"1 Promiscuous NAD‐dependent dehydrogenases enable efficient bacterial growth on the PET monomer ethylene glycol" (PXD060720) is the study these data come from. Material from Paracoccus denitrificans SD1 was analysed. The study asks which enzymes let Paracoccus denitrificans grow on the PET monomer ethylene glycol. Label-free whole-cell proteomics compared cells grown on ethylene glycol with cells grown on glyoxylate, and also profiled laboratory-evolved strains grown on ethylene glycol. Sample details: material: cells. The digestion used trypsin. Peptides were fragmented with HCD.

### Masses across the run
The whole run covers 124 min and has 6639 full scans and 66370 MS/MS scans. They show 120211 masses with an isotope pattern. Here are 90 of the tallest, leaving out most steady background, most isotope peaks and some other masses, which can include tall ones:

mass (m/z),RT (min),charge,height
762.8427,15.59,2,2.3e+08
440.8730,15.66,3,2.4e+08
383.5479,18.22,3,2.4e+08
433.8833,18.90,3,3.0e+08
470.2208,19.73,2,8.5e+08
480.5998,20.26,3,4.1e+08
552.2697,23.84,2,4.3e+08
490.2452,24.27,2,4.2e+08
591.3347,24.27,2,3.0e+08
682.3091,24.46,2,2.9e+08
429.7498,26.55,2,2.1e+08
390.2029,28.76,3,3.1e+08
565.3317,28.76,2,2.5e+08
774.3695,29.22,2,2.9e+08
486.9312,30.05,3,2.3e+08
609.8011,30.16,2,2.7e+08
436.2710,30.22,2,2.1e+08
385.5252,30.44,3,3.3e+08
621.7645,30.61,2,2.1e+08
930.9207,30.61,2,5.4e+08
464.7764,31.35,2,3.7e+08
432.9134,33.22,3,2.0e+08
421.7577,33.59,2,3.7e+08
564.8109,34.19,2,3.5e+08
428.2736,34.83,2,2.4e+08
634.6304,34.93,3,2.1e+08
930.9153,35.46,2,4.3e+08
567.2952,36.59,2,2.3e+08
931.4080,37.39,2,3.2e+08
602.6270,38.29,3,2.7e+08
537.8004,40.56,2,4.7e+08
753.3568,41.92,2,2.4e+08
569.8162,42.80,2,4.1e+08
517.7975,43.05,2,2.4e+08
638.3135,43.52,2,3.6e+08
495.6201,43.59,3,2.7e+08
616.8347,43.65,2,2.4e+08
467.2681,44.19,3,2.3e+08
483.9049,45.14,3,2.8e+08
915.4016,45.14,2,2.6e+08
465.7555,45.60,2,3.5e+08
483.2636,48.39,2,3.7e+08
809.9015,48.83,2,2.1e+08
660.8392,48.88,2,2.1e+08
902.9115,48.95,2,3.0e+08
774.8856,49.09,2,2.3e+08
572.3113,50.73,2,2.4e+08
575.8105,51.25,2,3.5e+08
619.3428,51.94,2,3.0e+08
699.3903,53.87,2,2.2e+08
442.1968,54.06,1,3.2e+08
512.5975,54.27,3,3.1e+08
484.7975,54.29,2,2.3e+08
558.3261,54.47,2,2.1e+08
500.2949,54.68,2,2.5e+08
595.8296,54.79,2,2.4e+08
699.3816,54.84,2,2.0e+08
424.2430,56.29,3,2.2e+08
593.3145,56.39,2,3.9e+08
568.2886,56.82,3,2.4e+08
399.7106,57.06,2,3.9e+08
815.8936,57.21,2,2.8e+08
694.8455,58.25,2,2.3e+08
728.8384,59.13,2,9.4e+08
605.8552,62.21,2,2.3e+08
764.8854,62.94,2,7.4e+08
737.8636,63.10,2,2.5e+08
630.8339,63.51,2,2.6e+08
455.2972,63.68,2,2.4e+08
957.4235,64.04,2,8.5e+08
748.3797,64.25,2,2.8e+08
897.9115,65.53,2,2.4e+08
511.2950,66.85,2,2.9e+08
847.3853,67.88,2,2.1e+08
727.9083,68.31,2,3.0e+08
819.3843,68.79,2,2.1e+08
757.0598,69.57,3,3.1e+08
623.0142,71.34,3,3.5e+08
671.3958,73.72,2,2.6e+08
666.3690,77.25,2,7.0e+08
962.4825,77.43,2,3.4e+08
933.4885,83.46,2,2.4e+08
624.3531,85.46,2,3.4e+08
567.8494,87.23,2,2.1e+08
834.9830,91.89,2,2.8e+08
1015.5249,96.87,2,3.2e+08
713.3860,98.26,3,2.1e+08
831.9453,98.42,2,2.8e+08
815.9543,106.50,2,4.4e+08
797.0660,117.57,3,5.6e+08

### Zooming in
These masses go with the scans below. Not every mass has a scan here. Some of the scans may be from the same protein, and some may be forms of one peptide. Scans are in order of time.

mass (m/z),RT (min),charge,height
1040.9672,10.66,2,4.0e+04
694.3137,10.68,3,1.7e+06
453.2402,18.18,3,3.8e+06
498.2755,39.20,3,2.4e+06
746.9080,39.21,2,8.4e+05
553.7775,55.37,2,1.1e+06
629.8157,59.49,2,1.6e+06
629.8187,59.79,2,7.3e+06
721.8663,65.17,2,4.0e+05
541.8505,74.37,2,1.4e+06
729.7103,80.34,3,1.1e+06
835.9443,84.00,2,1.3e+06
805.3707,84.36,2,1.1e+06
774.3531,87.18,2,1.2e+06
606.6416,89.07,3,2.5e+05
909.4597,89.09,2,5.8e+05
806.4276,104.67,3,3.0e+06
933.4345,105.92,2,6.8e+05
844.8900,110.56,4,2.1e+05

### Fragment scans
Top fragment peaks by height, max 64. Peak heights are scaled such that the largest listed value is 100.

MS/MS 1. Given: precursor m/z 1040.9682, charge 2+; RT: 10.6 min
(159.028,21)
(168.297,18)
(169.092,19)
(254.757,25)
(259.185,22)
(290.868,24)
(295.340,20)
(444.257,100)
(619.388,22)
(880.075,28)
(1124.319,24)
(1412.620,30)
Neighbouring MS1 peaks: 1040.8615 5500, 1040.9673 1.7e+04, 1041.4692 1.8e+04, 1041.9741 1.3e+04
Interpreted peaks: 444.26 = y4, 1412.62 = y14
Best candidate: ASASSQHADGQPGQEADPTAR, probability 60%

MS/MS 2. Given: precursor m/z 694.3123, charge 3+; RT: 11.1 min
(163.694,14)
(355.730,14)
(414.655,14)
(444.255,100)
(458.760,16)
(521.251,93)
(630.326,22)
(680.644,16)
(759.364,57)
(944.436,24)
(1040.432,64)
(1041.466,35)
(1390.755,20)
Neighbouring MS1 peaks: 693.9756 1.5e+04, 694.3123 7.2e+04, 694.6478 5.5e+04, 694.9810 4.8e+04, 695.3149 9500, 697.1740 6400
Interpreted peaks: 444.26 = y4, 630.33 = y6, 759.36 = y7, 944.44 = y9, 521.25 = y10++, 1040.43 = b11
Best candidate: ASASSQHADGQPGQEADPTAR, probability 90%

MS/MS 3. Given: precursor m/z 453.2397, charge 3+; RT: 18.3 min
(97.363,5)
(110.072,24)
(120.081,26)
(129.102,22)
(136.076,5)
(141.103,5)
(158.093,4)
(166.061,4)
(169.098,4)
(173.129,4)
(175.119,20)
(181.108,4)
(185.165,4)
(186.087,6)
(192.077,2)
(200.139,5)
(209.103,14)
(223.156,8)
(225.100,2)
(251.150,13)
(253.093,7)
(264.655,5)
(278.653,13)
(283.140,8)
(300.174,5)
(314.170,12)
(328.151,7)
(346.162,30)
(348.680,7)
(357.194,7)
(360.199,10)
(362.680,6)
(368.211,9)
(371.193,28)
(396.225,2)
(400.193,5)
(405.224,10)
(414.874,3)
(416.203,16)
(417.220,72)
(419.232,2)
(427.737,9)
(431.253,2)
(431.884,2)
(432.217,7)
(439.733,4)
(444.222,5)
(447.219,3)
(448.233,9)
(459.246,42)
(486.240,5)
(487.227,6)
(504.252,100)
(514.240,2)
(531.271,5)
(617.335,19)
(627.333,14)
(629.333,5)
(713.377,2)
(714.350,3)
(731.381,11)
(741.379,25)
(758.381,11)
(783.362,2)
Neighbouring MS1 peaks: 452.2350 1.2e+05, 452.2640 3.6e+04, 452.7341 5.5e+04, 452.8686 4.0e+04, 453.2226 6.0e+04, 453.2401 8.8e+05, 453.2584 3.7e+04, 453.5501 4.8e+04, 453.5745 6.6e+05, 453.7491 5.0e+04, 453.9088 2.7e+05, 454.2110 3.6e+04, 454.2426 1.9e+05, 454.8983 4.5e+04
Interpreted peaks: 175.12 = y1, 360.20 = y3, 417.22 = y4, 504.25 = y5, 617.34 = y6, 731.38 = y7, 209.10 = b2, 346.16 = b3, 459.25 = b4, 278.65 = b5++, 627.33 = b6, 314.17 = b6++, 741.38 = b7, 371.19 = b7++, 427.74 = b8++, 158.09 = y1-NH3, 400.19 = y4-NH3, 486.24 = y5-H2O, 487.23 = y5-NH3, 714.35 = y7-NH3, 328.15 = b3-H2O, 362.68 = b7-NH3++, 181.11 = a2, 431.25 = a4, 141.10 = PA-CO internal, 169.10 = PA internal, 186.09 = AN internal, 223.16 = HL-CO internal, 251.15 = HL internal, 283.14 = PAN internal, 396.23 = LPAN internal, 110.07 = imm(H)
Best candidate: AHHLPANLSGGQR, probability 99%

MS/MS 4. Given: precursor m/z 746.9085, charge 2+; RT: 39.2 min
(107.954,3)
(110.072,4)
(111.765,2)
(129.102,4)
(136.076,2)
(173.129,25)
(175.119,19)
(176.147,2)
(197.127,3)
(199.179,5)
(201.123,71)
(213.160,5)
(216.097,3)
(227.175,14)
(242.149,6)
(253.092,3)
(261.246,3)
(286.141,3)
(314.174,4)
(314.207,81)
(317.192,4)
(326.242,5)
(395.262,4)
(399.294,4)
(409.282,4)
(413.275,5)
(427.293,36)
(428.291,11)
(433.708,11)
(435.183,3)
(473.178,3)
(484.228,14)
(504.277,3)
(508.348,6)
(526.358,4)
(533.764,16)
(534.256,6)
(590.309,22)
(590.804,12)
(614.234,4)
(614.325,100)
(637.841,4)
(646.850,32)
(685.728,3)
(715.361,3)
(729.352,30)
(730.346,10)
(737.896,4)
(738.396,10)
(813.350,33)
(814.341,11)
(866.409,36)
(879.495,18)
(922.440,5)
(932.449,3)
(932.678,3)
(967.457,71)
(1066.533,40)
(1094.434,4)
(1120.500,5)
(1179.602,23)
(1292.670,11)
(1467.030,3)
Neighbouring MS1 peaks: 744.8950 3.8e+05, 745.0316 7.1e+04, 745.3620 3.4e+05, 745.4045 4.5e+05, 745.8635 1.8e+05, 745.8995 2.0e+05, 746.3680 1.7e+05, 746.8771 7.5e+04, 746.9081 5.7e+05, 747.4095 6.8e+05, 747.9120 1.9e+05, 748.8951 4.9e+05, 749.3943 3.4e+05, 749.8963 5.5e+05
Interpreted peaks: 175.12 = y1, 317.19 = y3, 614.33 = y6, 729.35 = y7, 866.41 = y8, 433.71 = y8++, 967.46 = y9, 484.23 = y9++, 1066.53 = y10, 533.76 = y10++, 1179.60 = y11, 590.31 = y11++, 646.85 = y12++, 201.12 = b2, 314.21 = b3, 427.29 = b4, 526.36 = b5, 879.50 = b8, 637.84 = y12-H2O++, 409.28 = b4-H2O, 508.35 = b5-H2O, 173.13 = a2, 399.29 = a4, 737.90 = precursor-H2O++, 738.40 = precursor-NH3++, 199.18 = LL-CO internal, 213.16 = VL internal, 227.18 = LL internal, 253.09 = HD internal, 326.24 = VLL internal, 110.07 = imm(H)
Best candidate: TVLLVTHDPAEAAR, probability 99%

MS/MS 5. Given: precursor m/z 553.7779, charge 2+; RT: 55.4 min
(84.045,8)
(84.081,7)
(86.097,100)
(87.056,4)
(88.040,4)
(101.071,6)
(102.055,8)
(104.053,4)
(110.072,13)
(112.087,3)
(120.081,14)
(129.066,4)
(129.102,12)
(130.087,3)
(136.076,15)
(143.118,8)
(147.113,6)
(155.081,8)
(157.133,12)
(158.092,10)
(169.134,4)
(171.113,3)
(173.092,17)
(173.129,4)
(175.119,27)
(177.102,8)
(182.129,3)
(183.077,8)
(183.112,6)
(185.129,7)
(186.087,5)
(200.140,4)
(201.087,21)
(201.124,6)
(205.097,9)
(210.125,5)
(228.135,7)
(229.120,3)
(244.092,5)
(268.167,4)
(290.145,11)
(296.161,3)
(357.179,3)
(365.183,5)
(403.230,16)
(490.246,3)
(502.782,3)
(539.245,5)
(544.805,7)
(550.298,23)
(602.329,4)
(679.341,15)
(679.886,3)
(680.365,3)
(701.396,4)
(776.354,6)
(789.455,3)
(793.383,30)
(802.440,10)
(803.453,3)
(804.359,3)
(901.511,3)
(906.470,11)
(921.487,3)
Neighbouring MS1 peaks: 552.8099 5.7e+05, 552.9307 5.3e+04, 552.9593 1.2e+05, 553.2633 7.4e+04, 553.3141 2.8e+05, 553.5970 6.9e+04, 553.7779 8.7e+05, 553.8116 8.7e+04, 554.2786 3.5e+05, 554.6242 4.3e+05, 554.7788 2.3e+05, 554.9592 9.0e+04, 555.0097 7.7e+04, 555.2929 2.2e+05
Interpreted peaks: 175.12 = y1, 290.15 = y2, 403.23 = y3, 550.30 = y4, 679.34 = y5, 793.38 = y6, 906.47 = y7, 201.09 = b2, 158.09 = y1-NH3, 776.35 = y6-NH3, 183.08 = b2-H2O, 296.16 = b3-H2O, 539.25 = b5-H2O, 102.06 = a1, 173.09 = a2, 157.13 = AL-CO internal, 185.13 = AL internal, 200.14 = LN-CO internal, 201.12 = LD-CO internal, 228.14 = LN internal, 229.12 = LD internal, 244.09 = NE internal, 357.18 = LNE internal, 84.05 = imm(E-H2O), 86.10 = imm(L/I), 87.06 = imm(N), 88.04 = imm(D), 112.09 = imm(R-NH3), 120.08 = imm(F)
Best candidate: EALNEFLDR, probability 99%
Probably co-isolated: GFVTVQDALR [z=2] - 205.10 = b2, 602.33 = y5, 701.40 = y6, 802.44 = y7, 901.51 = y8

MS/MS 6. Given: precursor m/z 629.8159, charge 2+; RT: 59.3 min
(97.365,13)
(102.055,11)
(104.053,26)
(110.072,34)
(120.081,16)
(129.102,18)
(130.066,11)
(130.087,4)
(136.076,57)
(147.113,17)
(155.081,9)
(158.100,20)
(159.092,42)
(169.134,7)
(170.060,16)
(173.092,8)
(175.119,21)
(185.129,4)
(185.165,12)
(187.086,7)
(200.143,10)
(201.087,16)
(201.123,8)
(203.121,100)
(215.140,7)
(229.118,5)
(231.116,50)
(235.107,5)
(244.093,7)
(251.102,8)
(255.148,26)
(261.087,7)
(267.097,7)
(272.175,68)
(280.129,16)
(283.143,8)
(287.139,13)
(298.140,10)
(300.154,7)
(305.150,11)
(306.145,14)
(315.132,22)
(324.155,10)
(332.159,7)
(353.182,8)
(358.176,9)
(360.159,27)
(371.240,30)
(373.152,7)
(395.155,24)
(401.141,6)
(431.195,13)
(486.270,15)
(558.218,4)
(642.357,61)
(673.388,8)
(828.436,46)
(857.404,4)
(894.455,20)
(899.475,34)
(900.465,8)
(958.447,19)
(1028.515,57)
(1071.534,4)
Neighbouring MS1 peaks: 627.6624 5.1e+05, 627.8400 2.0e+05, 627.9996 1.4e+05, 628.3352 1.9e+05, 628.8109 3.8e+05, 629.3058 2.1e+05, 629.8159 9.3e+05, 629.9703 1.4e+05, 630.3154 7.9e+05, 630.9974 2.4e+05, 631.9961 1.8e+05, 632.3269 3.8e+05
Interpreted peaks: 175.12 = y1, 272.18 = y2, 371.24 = y3, 486.27 = y4, 642.36 = y6, 828.44 = y7, 899.48 = y8, 1028.52 = y9, 231.12 = b2, 360.16 = b3, 431.20 = b4, 255.15 = y2-NH3, 203.12 = a2, 173.09 = EA-CO internal, 201.09 = EA internal, 201.12 = VE-CO internal, 229.12 = VE internal, 300.15 = VEA internal, 102.06 = imm(E), 104.05 = imm(M), 159.09 = imm(W)
Best candidate: MVEAWGVDVPR, probability 99%

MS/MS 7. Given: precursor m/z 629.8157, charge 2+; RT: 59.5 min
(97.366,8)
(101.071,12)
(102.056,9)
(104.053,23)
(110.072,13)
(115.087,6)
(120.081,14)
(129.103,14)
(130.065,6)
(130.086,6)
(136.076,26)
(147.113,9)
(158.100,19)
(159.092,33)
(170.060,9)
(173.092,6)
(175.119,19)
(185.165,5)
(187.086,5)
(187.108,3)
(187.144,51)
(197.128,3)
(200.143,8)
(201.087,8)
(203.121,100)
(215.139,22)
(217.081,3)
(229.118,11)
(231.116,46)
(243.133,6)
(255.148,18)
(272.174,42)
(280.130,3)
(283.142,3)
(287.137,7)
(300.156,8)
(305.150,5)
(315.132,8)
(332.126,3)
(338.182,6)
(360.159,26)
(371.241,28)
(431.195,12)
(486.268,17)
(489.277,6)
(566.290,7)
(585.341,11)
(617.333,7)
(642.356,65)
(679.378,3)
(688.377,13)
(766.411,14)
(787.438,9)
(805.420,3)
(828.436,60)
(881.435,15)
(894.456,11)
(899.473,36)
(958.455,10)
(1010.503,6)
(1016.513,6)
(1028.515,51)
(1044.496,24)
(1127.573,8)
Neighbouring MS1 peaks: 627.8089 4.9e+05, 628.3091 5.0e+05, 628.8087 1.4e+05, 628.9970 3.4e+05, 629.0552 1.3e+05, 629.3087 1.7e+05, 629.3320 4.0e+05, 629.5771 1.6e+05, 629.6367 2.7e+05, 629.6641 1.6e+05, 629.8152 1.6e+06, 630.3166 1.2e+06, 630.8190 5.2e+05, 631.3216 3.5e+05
The same precursor as scan 6 and at about the same time. Recurring here: that scan's y1, y2, y3, y4, y6, y7, y8 and y9.
Interpreted peaks: 175.12 = y1, 272.17 = y2, 371.24 = y3, 486.27 = y4, 585.34 = y5, 642.36 = y6, 828.44 = y7, 899.47 = y8, 1028.52 = y9, 231.12 = b2, 360.16 = b3, 431.20 = b4, 255.15 = y2-NH3, 1010.50 = y9-H2O, 203.12 = a2, 173.09 = EA-CO internal, 197.13 = VP internal, 201.09 = EA internal, 229.12 = VE internal, 300.16 = VEA internal, 102.06 = imm(E), 104.05 = imm(M), 159.09 = imm(W)
Best candidate: MVEAWGVDVPR, probability 99%
Probably co-isolated: TLYDSIVEYR [z=2] - 215.14 = b2, 338.18 = y2, 566.29 = y4, 679.38 = y5, 766.41 = y6, 881.44 = y7, 1044.50 = y8

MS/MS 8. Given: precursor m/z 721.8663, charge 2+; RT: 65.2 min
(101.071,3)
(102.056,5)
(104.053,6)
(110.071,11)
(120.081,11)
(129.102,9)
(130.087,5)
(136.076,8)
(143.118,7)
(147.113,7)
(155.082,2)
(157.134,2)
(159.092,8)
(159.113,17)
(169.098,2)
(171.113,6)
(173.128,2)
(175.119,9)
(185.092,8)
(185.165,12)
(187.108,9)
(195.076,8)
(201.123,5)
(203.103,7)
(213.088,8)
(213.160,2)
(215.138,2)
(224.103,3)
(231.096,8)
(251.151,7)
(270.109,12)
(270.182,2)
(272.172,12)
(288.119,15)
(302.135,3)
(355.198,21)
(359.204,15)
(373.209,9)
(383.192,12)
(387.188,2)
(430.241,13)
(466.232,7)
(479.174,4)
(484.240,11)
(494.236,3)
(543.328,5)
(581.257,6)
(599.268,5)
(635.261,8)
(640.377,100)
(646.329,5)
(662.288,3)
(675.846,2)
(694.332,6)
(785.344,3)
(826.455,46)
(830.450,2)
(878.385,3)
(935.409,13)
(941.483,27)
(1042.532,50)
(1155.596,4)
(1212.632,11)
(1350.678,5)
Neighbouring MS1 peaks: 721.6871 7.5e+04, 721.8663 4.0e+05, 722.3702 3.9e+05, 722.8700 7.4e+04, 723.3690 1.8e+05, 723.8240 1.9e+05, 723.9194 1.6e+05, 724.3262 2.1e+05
Interpreted peaks: 175.12 = y1, 272.17 = y2, 359.20 = y3, 430.24 = y4, 543.33 = y5, 640.38 = y6, 826.46 = y7, 941.48 = y8, 1042.53 = y9, 1212.63 = y11, 231.10 = b2, 288.12 = b3, 213.09 = b2-H2O, 270.11 = b3-H2O, 383.19 = b4-H2O, 484.24 = b5-H2O, 599.27 = b6-H2O, 785.34 = b7-H2O, 102.06 = a1, 203.10 = a2, 143.12 = GL-CO internal, 171.11 = GL internal, 185.09 = SP internal, 215.14 = LT internal, 373.21 = TGLT internal, 387.19 = GLTD internal, 159.09 = imm(W)
Best candidate: ETGLTDWPIASPR, probability 99%

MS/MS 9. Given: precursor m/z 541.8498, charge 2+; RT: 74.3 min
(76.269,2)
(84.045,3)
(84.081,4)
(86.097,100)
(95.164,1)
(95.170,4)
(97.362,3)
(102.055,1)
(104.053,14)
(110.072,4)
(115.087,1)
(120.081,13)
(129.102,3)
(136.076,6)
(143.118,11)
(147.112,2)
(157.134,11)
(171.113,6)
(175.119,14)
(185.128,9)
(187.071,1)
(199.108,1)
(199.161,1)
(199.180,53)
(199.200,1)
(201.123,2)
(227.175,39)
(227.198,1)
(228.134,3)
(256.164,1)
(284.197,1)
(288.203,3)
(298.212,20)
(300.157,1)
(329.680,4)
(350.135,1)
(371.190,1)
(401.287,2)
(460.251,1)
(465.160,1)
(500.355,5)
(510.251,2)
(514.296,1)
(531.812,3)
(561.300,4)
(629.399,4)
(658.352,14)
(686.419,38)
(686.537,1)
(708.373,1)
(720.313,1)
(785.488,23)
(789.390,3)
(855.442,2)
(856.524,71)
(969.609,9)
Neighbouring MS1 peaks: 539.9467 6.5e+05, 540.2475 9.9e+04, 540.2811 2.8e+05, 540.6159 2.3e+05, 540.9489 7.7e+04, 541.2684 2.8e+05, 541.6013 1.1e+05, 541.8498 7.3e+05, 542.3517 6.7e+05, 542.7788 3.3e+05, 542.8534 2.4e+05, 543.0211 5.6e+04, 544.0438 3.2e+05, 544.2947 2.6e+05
Interpreted peaks: 175.12 = y1, 288.20 = y2, 401.29 = y3, 500.36 = y4, 629.40 = y5, 686.42 = y6, 785.49 = y7, 856.52 = y8, 969.61 = y9, 227.18 = b2, 298.21 = b3, 199.18 = a2, 143.12 = AV-CO internal, 157.13 = LA-CO internal, 171.11 = AV internal, 185.13 = LA internal, 187.07 = GE internal, 228.13 = AVG internal, 284.20 = LAV internal, 84.05 = imm(E-H2O), 86.10 = imm(L/I), 102.06 = imm(E)
Best candidate: ILAVGEVLIR, probability 99%

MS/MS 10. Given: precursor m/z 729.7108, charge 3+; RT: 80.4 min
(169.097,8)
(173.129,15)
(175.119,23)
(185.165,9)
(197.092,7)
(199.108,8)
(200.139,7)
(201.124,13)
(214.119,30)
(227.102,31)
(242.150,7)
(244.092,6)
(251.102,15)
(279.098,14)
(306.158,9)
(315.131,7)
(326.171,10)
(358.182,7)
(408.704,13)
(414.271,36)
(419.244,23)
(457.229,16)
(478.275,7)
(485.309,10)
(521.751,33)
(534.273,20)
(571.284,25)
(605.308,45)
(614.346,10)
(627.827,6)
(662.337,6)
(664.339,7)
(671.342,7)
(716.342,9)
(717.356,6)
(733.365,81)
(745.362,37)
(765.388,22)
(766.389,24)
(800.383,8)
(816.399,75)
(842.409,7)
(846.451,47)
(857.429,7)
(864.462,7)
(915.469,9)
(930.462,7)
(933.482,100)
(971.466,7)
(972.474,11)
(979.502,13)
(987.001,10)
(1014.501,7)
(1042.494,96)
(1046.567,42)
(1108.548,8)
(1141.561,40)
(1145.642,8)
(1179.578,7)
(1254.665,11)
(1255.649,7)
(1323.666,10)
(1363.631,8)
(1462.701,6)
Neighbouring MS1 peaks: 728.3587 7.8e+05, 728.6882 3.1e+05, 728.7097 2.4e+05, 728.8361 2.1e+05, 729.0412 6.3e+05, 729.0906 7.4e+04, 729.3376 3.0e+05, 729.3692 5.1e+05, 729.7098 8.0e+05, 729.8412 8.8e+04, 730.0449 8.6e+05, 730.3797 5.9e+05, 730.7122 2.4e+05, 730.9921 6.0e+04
Interpreted peaks: 175.12 = y1, 306.16 = y2, 419.24 = y3, 534.27 = y4, 605.31 = y5, 733.37 = y6, 846.45 = y7, 933.48 = y8, 1046.57 = y9, 1145.64 = y10, 214.12 = b3, 745.36 = b7, 816.40 = b8, 408.70 = b8++, 457.23 = b9++, 1042.49 = b10, 521.75 = b10++, 1141.56 = b11, 571.28 = b11++, 627.83 = b12++, 671.34 = b13++, 716.34 = y6-NH3, 358.18 = y6-H2O++, 915.47 = y8-H2O, 1323.67 = b13-H2O, 662.34 = b13-H2O++, 1014.50 = a10, 169.10 = AP internal, 173.13 = LS-CO internal, 199.11 = PE-CO internal, 201.12 = LS internal, 227.10 = PE internal, 242.15 = LQ internal, 251.10 = YD-CO internal, 279.10 = YD internal, 315.13 = QAD internal, 326.17 = PEV internal
Best candidate: AAARPYDAPEVLSLQADLMR, probability 99%

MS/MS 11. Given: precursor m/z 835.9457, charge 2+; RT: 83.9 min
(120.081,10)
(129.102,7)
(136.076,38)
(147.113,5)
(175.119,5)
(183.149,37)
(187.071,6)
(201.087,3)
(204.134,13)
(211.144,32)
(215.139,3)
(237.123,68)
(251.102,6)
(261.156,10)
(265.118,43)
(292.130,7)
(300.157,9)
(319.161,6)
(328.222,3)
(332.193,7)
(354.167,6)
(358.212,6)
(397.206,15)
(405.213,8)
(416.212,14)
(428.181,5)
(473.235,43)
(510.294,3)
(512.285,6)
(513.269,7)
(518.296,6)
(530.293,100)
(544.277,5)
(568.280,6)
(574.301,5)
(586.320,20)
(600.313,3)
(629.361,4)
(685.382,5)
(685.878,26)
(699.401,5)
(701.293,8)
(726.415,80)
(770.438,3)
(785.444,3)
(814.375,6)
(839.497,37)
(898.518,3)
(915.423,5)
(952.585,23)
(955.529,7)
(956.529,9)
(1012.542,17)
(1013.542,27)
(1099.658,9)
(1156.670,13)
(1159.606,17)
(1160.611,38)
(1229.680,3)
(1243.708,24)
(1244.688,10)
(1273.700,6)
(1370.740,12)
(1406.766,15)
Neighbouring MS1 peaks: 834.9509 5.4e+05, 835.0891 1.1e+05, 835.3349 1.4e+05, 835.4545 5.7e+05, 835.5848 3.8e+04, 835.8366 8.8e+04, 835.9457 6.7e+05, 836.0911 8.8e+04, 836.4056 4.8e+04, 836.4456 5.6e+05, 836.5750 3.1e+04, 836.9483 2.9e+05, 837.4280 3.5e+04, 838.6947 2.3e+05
Interpreted peaks: 147.11 = y1, 261.16 = y2, 332.19 = y3, 530.29 = y5, 629.36 = y6, 726.42 = y7, 839.50 = y8, 952.59 = y9, 1099.66 = y10, 1156.67 = y11, 1243.71 = y12, 1406.77 = y13, 265.12 = b2, 428.18 = b3, 129.10 = y1-H2O, 416.21 = y4-NH3, 512.29 = y5-H2O, 513.27 = y5-NH3, 701.29 = b6-H2O, 814.38 = b7-H2O, 237.12 = a2, 183.15 = LP-CO internal, 211.14 = LP internal, 251.10 = YS internal, 292.13 = SGF internal, 405.21 = SGFL internal, 120.08 = imm(F), 136.08 = imm(Y)
Best candidate: TYYSGFLLPVPTANK, probability 99%
Probably co-isolated: ADLPIFGGQAIIGPDGK [z=2] - 187.07 = b2, 204.13 = y2, 300.16 = b3, 319.16 = y3, 397.21 = b4, 473.24 = y5, 510.29 = b5, 586.32 = y6, 699.40 = y7, 770.44 = y8, 1012.54 = y11, 1159.61 = y12

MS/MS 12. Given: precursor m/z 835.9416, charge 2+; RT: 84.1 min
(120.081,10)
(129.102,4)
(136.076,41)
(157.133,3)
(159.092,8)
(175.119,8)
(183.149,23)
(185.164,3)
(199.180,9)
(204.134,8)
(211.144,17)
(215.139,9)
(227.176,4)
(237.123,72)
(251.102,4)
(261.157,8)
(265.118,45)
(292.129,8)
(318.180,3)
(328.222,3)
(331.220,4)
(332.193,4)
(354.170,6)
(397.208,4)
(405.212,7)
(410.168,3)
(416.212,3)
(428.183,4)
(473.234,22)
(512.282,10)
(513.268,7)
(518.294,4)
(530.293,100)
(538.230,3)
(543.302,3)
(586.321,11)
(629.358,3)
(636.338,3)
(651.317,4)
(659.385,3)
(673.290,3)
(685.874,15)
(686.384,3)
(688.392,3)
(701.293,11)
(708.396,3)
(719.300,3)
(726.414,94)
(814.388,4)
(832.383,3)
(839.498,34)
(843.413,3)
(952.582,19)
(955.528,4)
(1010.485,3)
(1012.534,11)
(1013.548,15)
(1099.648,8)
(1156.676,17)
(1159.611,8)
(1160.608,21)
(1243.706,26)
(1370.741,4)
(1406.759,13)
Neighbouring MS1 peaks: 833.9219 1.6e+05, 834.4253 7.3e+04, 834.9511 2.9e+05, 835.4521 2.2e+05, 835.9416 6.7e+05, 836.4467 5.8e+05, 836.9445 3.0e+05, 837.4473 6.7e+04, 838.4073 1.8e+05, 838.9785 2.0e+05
Same precursor as scan 11 and at about the same time. The peaks in common include scan 11's y6, y7, y8, y9, y10, y11, y12 and y13.
Interpreted peaks: 261.16 = y2, 332.19 = y3, 530.29 = y5, 629.36 = y6, 726.41 = y7, 839.50 = y8, 952.58 = y9, 1099.65 = y10, 1156.68 = y11, 1243.71 = y12, 1406.76 = y13, 265.12 = b2, 428.18 = b3, 719.30 = b6, 832.38 = b7, 129.10 = y1-H2O, 416.21 = y4-NH3, 512.28 = y5-H2O, 513.27 = y5-NH3, 708.40 = y7-H2O, 410.17 = b3-H2O, 701.29 = b6-H2O, 814.39 = b7-H2O, 237.12 = a2, 183.15 = LP-CO internal, 199.18 = LL-CO internal, 211.14 = LP internal, 227.18 = LL internal, 251.10 = YS internal, 292.13 = SGF internal, 318.18 = GFL internal, 405.21 = SGFL internal, 120.08 = imm(F), 136.08 = imm(Y)
Best candidate: TYYSGFLLPVPTANK, probability 99%
Probably co-isolated: ADLPIFGGQAIIGPDGK [z=2] - 204.13 = y2, 397.21 = b4, 473.23 = y5, 586.32 = y6, 1159.61 = y12

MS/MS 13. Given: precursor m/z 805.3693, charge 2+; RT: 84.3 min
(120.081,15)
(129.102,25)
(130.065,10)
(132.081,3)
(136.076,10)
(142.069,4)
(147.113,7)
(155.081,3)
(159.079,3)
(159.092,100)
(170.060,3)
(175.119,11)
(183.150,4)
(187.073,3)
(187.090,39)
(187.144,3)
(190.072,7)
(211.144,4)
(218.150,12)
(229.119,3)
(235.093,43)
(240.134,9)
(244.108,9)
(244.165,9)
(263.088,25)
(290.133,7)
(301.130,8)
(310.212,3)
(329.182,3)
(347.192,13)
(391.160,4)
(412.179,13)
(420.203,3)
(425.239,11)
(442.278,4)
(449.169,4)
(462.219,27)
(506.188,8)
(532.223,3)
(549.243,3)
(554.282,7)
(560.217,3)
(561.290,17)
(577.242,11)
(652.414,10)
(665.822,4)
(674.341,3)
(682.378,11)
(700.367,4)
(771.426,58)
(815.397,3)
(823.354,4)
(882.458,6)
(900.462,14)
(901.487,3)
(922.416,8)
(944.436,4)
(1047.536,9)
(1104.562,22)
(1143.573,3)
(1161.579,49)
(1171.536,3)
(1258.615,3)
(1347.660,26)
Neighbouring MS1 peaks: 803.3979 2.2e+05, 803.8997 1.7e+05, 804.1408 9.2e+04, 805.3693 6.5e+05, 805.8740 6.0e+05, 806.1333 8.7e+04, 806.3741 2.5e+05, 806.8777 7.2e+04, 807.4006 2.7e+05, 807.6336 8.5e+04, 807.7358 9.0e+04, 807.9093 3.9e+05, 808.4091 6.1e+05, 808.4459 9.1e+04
Interpreted peaks: 218.15 = y2, 347.19 = y3, 462.22 = y4, 561.29 = y5, 771.43 = y7, 900.46 = y8, 1047.54 = y9, 1104.56 = y10, 1161.58 = y11, 1347.66 = y12, 674.34 = y12++, 263.09 = b2, 449.17 = b3, 506.19 = b4, 329.18 = y3-H2O, 882.46 = y8-H2O, 1143.57 = y11-H2O, 665.82 = y12-NH3++, 235.09 = a2, 183.15 = PI-CO internal, 211.14 = PI internal, 244.11 = WG internal, 301.13 = WGG internal, 310.21 = PIV internal, 391.16 = GGFE internal, 425.24 = PIVD internal, 554.28 = PIVDE internal, 682.38 = PIVDEK internal, 120.08 = imm(F), 159.09 = imm(W)
Best candidate: MMWGGFEPIVDEKA, probability 99%

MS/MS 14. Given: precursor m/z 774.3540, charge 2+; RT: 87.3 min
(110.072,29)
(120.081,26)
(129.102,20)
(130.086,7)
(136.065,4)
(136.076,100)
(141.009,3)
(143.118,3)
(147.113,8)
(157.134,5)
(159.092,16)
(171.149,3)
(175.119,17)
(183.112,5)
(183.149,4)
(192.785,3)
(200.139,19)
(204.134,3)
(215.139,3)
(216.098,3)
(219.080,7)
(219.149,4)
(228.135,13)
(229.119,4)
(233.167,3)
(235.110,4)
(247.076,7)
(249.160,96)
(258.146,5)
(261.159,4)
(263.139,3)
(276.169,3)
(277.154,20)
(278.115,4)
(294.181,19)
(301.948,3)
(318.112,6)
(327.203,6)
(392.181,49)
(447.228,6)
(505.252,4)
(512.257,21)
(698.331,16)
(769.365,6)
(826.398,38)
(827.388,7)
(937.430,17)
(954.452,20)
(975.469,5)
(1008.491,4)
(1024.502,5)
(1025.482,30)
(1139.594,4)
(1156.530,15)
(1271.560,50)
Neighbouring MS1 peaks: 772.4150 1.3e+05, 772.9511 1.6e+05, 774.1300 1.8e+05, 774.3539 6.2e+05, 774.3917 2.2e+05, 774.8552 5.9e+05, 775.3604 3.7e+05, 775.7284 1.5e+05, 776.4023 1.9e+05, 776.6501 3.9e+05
Interpreted peaks: 147.11 = y1, 294.18 = y2, 512.26 = y4, 698.33 = y5, 769.37 = y6, 826.40 = y7, 954.45 = y8, 1025.48 = y9, 1156.53 = y10, 1271.56 = y11, 277.15 = b2, 392.18 = b3, 129.10 = y1-H2O, 130.09 = y1-NH3, 276.17 = y2-H2O, 937.43 = y8-NH3, 249.16 = a2, 219.08 = SM internal, 229.12 = ID internal, 247.08 = DM internal, 318.11 = DMA internal, 120.08 = imm(F), 136.08 = imm(Y), 159.09 = imm(W)
Best candidate: YIDMAQGAWSMFK, probability 99%

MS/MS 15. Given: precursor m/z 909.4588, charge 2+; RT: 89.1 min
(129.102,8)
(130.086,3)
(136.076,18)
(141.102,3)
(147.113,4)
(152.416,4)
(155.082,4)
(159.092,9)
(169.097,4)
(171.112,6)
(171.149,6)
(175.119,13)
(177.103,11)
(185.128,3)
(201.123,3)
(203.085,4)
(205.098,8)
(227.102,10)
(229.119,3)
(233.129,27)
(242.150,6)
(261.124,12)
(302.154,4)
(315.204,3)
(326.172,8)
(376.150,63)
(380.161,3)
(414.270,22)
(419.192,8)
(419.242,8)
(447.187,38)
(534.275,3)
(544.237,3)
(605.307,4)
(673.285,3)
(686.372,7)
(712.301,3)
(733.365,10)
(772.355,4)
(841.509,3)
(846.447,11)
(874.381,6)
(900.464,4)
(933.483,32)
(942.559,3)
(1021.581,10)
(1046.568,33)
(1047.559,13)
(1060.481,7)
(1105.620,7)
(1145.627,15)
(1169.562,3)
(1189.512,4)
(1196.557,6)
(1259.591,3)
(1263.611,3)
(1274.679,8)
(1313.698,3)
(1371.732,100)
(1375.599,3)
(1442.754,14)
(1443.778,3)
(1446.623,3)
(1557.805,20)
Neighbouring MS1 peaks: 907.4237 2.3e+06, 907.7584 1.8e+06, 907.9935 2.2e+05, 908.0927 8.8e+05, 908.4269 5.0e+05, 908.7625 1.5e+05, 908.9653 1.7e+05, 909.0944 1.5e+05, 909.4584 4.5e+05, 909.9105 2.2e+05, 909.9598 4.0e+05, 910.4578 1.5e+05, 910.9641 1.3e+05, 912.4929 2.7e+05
Compared with scan 10, the neutral mass is about 369.21 Da lighter. The peaks in common include scan 10's y3, y4, y5, y6, y7, y8, y9 and y10. Moved by the same mass: scan 10's b7 to 376.15 (b3 here), b8 to 447.19 (b4 here), b10 to 673.29 (b6 here), b11 to 772.36 (b7 here).
Interpreted peaks: 175.12 = y1, 419.24 = y3, 534.28 = y4, 605.31 = y5, 733.37 = y6, 846.45 = y7, 933.48 = y8, 1046.57 = y9, 1145.63 = y10, 1274.68 = y11, 1371.73 = y12, 686.37 = y12++, 1442.75 = y13, 1557.81 = y14, 261.12 = b2, 376.15 = b3, 447.19 = b4, 544.24 = b5, 673.29 = b6, 772.36 = b7, 233.13 = a2, 419.19 = a4, 900.46 = precursor-H2O++, 141.10 = AP-CO internal, 169.10 = AP internal, 201.12 = LS internal, 227.10 = PE internal, 229.12 = EV internal, 242.15 = LQ internal, 326.17 = PEV internal, 136.08 = imm(Y)
Best candidate: PYDAPEVLSLQADLMR, probability 99%

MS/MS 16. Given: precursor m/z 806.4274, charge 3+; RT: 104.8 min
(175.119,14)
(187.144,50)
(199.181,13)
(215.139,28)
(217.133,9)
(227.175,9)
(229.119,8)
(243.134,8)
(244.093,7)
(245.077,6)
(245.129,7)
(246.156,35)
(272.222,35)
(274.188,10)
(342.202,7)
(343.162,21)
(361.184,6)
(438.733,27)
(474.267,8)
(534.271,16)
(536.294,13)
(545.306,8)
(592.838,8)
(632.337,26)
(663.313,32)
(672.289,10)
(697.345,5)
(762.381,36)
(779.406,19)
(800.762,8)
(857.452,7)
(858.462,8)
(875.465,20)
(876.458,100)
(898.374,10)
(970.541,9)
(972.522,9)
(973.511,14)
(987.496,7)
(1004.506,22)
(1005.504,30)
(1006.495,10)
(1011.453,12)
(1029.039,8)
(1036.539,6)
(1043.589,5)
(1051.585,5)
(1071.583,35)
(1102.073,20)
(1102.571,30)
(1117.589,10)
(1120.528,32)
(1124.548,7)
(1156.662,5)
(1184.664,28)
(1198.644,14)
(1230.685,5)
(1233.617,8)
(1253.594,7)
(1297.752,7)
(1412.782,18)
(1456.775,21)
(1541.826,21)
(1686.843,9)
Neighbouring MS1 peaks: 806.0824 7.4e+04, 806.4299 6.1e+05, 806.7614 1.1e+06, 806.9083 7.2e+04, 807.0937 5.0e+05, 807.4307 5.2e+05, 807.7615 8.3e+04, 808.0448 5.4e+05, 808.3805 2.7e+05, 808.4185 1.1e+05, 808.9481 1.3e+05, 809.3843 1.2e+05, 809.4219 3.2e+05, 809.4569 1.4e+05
Interpreted peaks: 175.12 = y1, 246.16 = y2, 361.18 = y3, 474.27 = y4, 545.31 = y5, 632.34 = y6, 779.41 = y7, 876.46 = y8, 438.73 = y8++, 1005.50 = y9, 1120.53 = y10, 1233.62 = y11, 1102.07 = y19++, 215.14 = b2, 762.38 = b6, 972.52 = b8, 1071.58 = b9, 536.29 = b9++, 1184.66 = b10, 592.84 = b10++, 1297.75 = b11, 1412.78 = b12, 1541.83 = b13, 987.50 = y9-H2O, 187.14 = a2, 1043.59 = a9, 800.76 = precursor-NH3+++, 199.18 = LL-CO internal, 217.13 = PF-CO internal, 227.18 = LL internal, 229.12 = LD internal, 245.08 = ED internal, 245.13 = PF internal, 342.20 = LLD internal, 1102.57 = y19++ 13C
Best candidate: TLFEDRPLVLLDEPFSALDAR, probability 98%

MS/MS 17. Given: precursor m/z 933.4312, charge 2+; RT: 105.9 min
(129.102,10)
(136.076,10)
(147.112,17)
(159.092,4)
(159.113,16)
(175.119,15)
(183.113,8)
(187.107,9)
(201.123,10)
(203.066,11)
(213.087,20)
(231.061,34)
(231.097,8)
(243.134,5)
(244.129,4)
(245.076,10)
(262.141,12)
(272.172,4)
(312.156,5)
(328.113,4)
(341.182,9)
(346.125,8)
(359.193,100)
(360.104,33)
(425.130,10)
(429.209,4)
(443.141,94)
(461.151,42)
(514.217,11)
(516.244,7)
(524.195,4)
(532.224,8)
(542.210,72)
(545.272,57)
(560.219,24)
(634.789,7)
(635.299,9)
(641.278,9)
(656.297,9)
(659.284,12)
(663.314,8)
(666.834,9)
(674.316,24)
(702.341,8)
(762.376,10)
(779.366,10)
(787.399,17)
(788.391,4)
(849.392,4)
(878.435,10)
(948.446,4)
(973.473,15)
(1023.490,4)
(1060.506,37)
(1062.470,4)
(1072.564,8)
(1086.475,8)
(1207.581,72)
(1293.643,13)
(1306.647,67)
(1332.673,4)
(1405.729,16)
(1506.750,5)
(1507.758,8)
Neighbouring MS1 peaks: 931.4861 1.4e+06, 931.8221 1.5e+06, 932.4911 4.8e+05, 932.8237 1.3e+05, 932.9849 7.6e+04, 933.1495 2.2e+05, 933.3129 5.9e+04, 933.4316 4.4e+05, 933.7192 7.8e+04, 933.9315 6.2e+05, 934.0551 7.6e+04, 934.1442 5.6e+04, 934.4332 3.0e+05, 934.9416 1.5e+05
Interpreted peaks: 147.11 = y1, 262.14 = y2, 359.19 = y3, 545.27 = y4, 674.32 = y5, 787.40 = y6, 973.47 = y7, 1060.51 = y8, 1207.58 = y9, 1306.65 = y10, 1405.73 = y11, 1506.75 = y12, 231.06 = b2, 360.10 = b3, 461.15 = b4, 560.22 = b5, 659.28 = b6, 129.10 = y1-H2O, 244.13 = y2-H2O, 341.18 = y3-H2O, 656.30 = y5-H2O, 443.14 = b4-H2O, 542.21 = b5-H2O, 641.28 = b6-H2O, 203.07 = a2, 532.22 = a5, 183.11 = TV-H2O internal, 201.12 = TV internal, 213.09 = PD internal, 231.10 = ET internal, 243.13 = IE internal, 245.08 = DE internal, 328.11 = DET-H2O internal, 346.13 = DET internal, 516.24 = SWIE internal, 159.09 = imm(W), 1507.76 = y12 13C
Best candidate: DDETVVFSWIEWPDK, probability 99%

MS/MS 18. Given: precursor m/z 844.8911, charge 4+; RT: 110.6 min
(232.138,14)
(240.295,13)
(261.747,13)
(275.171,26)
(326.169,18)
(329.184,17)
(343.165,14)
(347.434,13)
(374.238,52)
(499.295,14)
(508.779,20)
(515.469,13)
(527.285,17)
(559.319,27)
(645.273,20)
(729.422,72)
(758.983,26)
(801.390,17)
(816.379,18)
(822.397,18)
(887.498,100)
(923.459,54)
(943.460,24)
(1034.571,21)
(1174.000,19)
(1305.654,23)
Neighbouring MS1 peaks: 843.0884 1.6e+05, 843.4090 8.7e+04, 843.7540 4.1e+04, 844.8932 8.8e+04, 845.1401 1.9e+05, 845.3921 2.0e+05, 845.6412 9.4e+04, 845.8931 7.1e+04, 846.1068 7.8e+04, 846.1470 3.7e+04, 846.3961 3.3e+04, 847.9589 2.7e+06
Interpreted peaks: -
Best candidate: unidentified

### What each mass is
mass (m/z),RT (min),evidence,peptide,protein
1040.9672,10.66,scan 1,ASASSQHADGQPGQEADPTAR (uncertain),"ABC transporter related protein (A1AY07), if the peptide is right"
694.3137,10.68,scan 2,ASASSQHADGQPGQEADPTAR,ABC transporter related protein (A1AY07)
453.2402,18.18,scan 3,AHHLPANLSGGQR,ABC transporter related protein (A1AY07)
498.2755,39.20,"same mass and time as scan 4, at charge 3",TVLLVTHDPAEAAR,ABC transporter related protein (A1AY07)
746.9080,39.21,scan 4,TVLLVTHDPAEAAR,ABC transporter related protein (A1AY07)
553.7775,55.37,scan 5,EALNEFLDR,Thioesterase domain-containing protein (A1B6A8)
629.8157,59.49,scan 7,MVEAWGVDVPR,DUF1428 domain-containing protein (A1B4H4)
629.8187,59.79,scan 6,MVEAWGVDVPR,DUF1428 domain-containing protein (A1B4H4)
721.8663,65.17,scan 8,ETGLTDWPIASPR,ABC transporter related protein (A1AY07)
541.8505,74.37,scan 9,ILAVGEVLIR,Thioesterase domain-containing protein (A1B6A8)
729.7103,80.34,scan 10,AAARPYDAPEVLSLQADLMR,ABC transporter related protein (A1AY07)
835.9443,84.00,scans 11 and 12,TYYSGFLLPVPTANK,DUF1428 domain-containing protein (A1B4H4)
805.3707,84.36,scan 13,MMWGGFEPIVDEKA,DUF1428 domain-containing protein (A1B4H4)
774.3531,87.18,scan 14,YIDMAQGAWSMFK,DUF1428 domain-containing protein (A1B4H4)
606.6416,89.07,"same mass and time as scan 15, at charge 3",PYDAPEVLSLQADLMR,ABC transporter related protein (A1AY07)
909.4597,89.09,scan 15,PYDAPEVLSLQADLMR,ABC transporter related protein (A1AY07)
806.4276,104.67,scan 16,TLFEDRPLVLLDEPFSALDAR,ABC transporter related protein (A1AY07)
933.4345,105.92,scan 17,DDETVVFSWIEWPDK,DUF1428 domain-containing protein (A1B4H4)
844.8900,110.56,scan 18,unlabelled,-

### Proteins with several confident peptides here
- Scans 2, 3, 4, 8, 10, 15 and 16: 7 peptides of ABC transporter related protein (Pden_0034, A1AY07). These scans cover residues 100-120, 134-146, 154-174, 191-204, 214-226 and 229-248 of its 252 residues. Scan 1 may belong here too.
- Scans 5 and 9: 2 peptides of Thioesterase domain-containing protein (Pden_2968, A1B6A8). These scans cover residues 8-16 and 110-119 of its 140 residues.
- Scans 6, 7, 11, 12, 13, 14 and 17: 5 peptides of DUF1428 domain-containing protein (Pden_2327, A1B4H4). These scans cover residues 2-16, 19-31, 38-48, 62-76 and 105-118 of its 118 residues.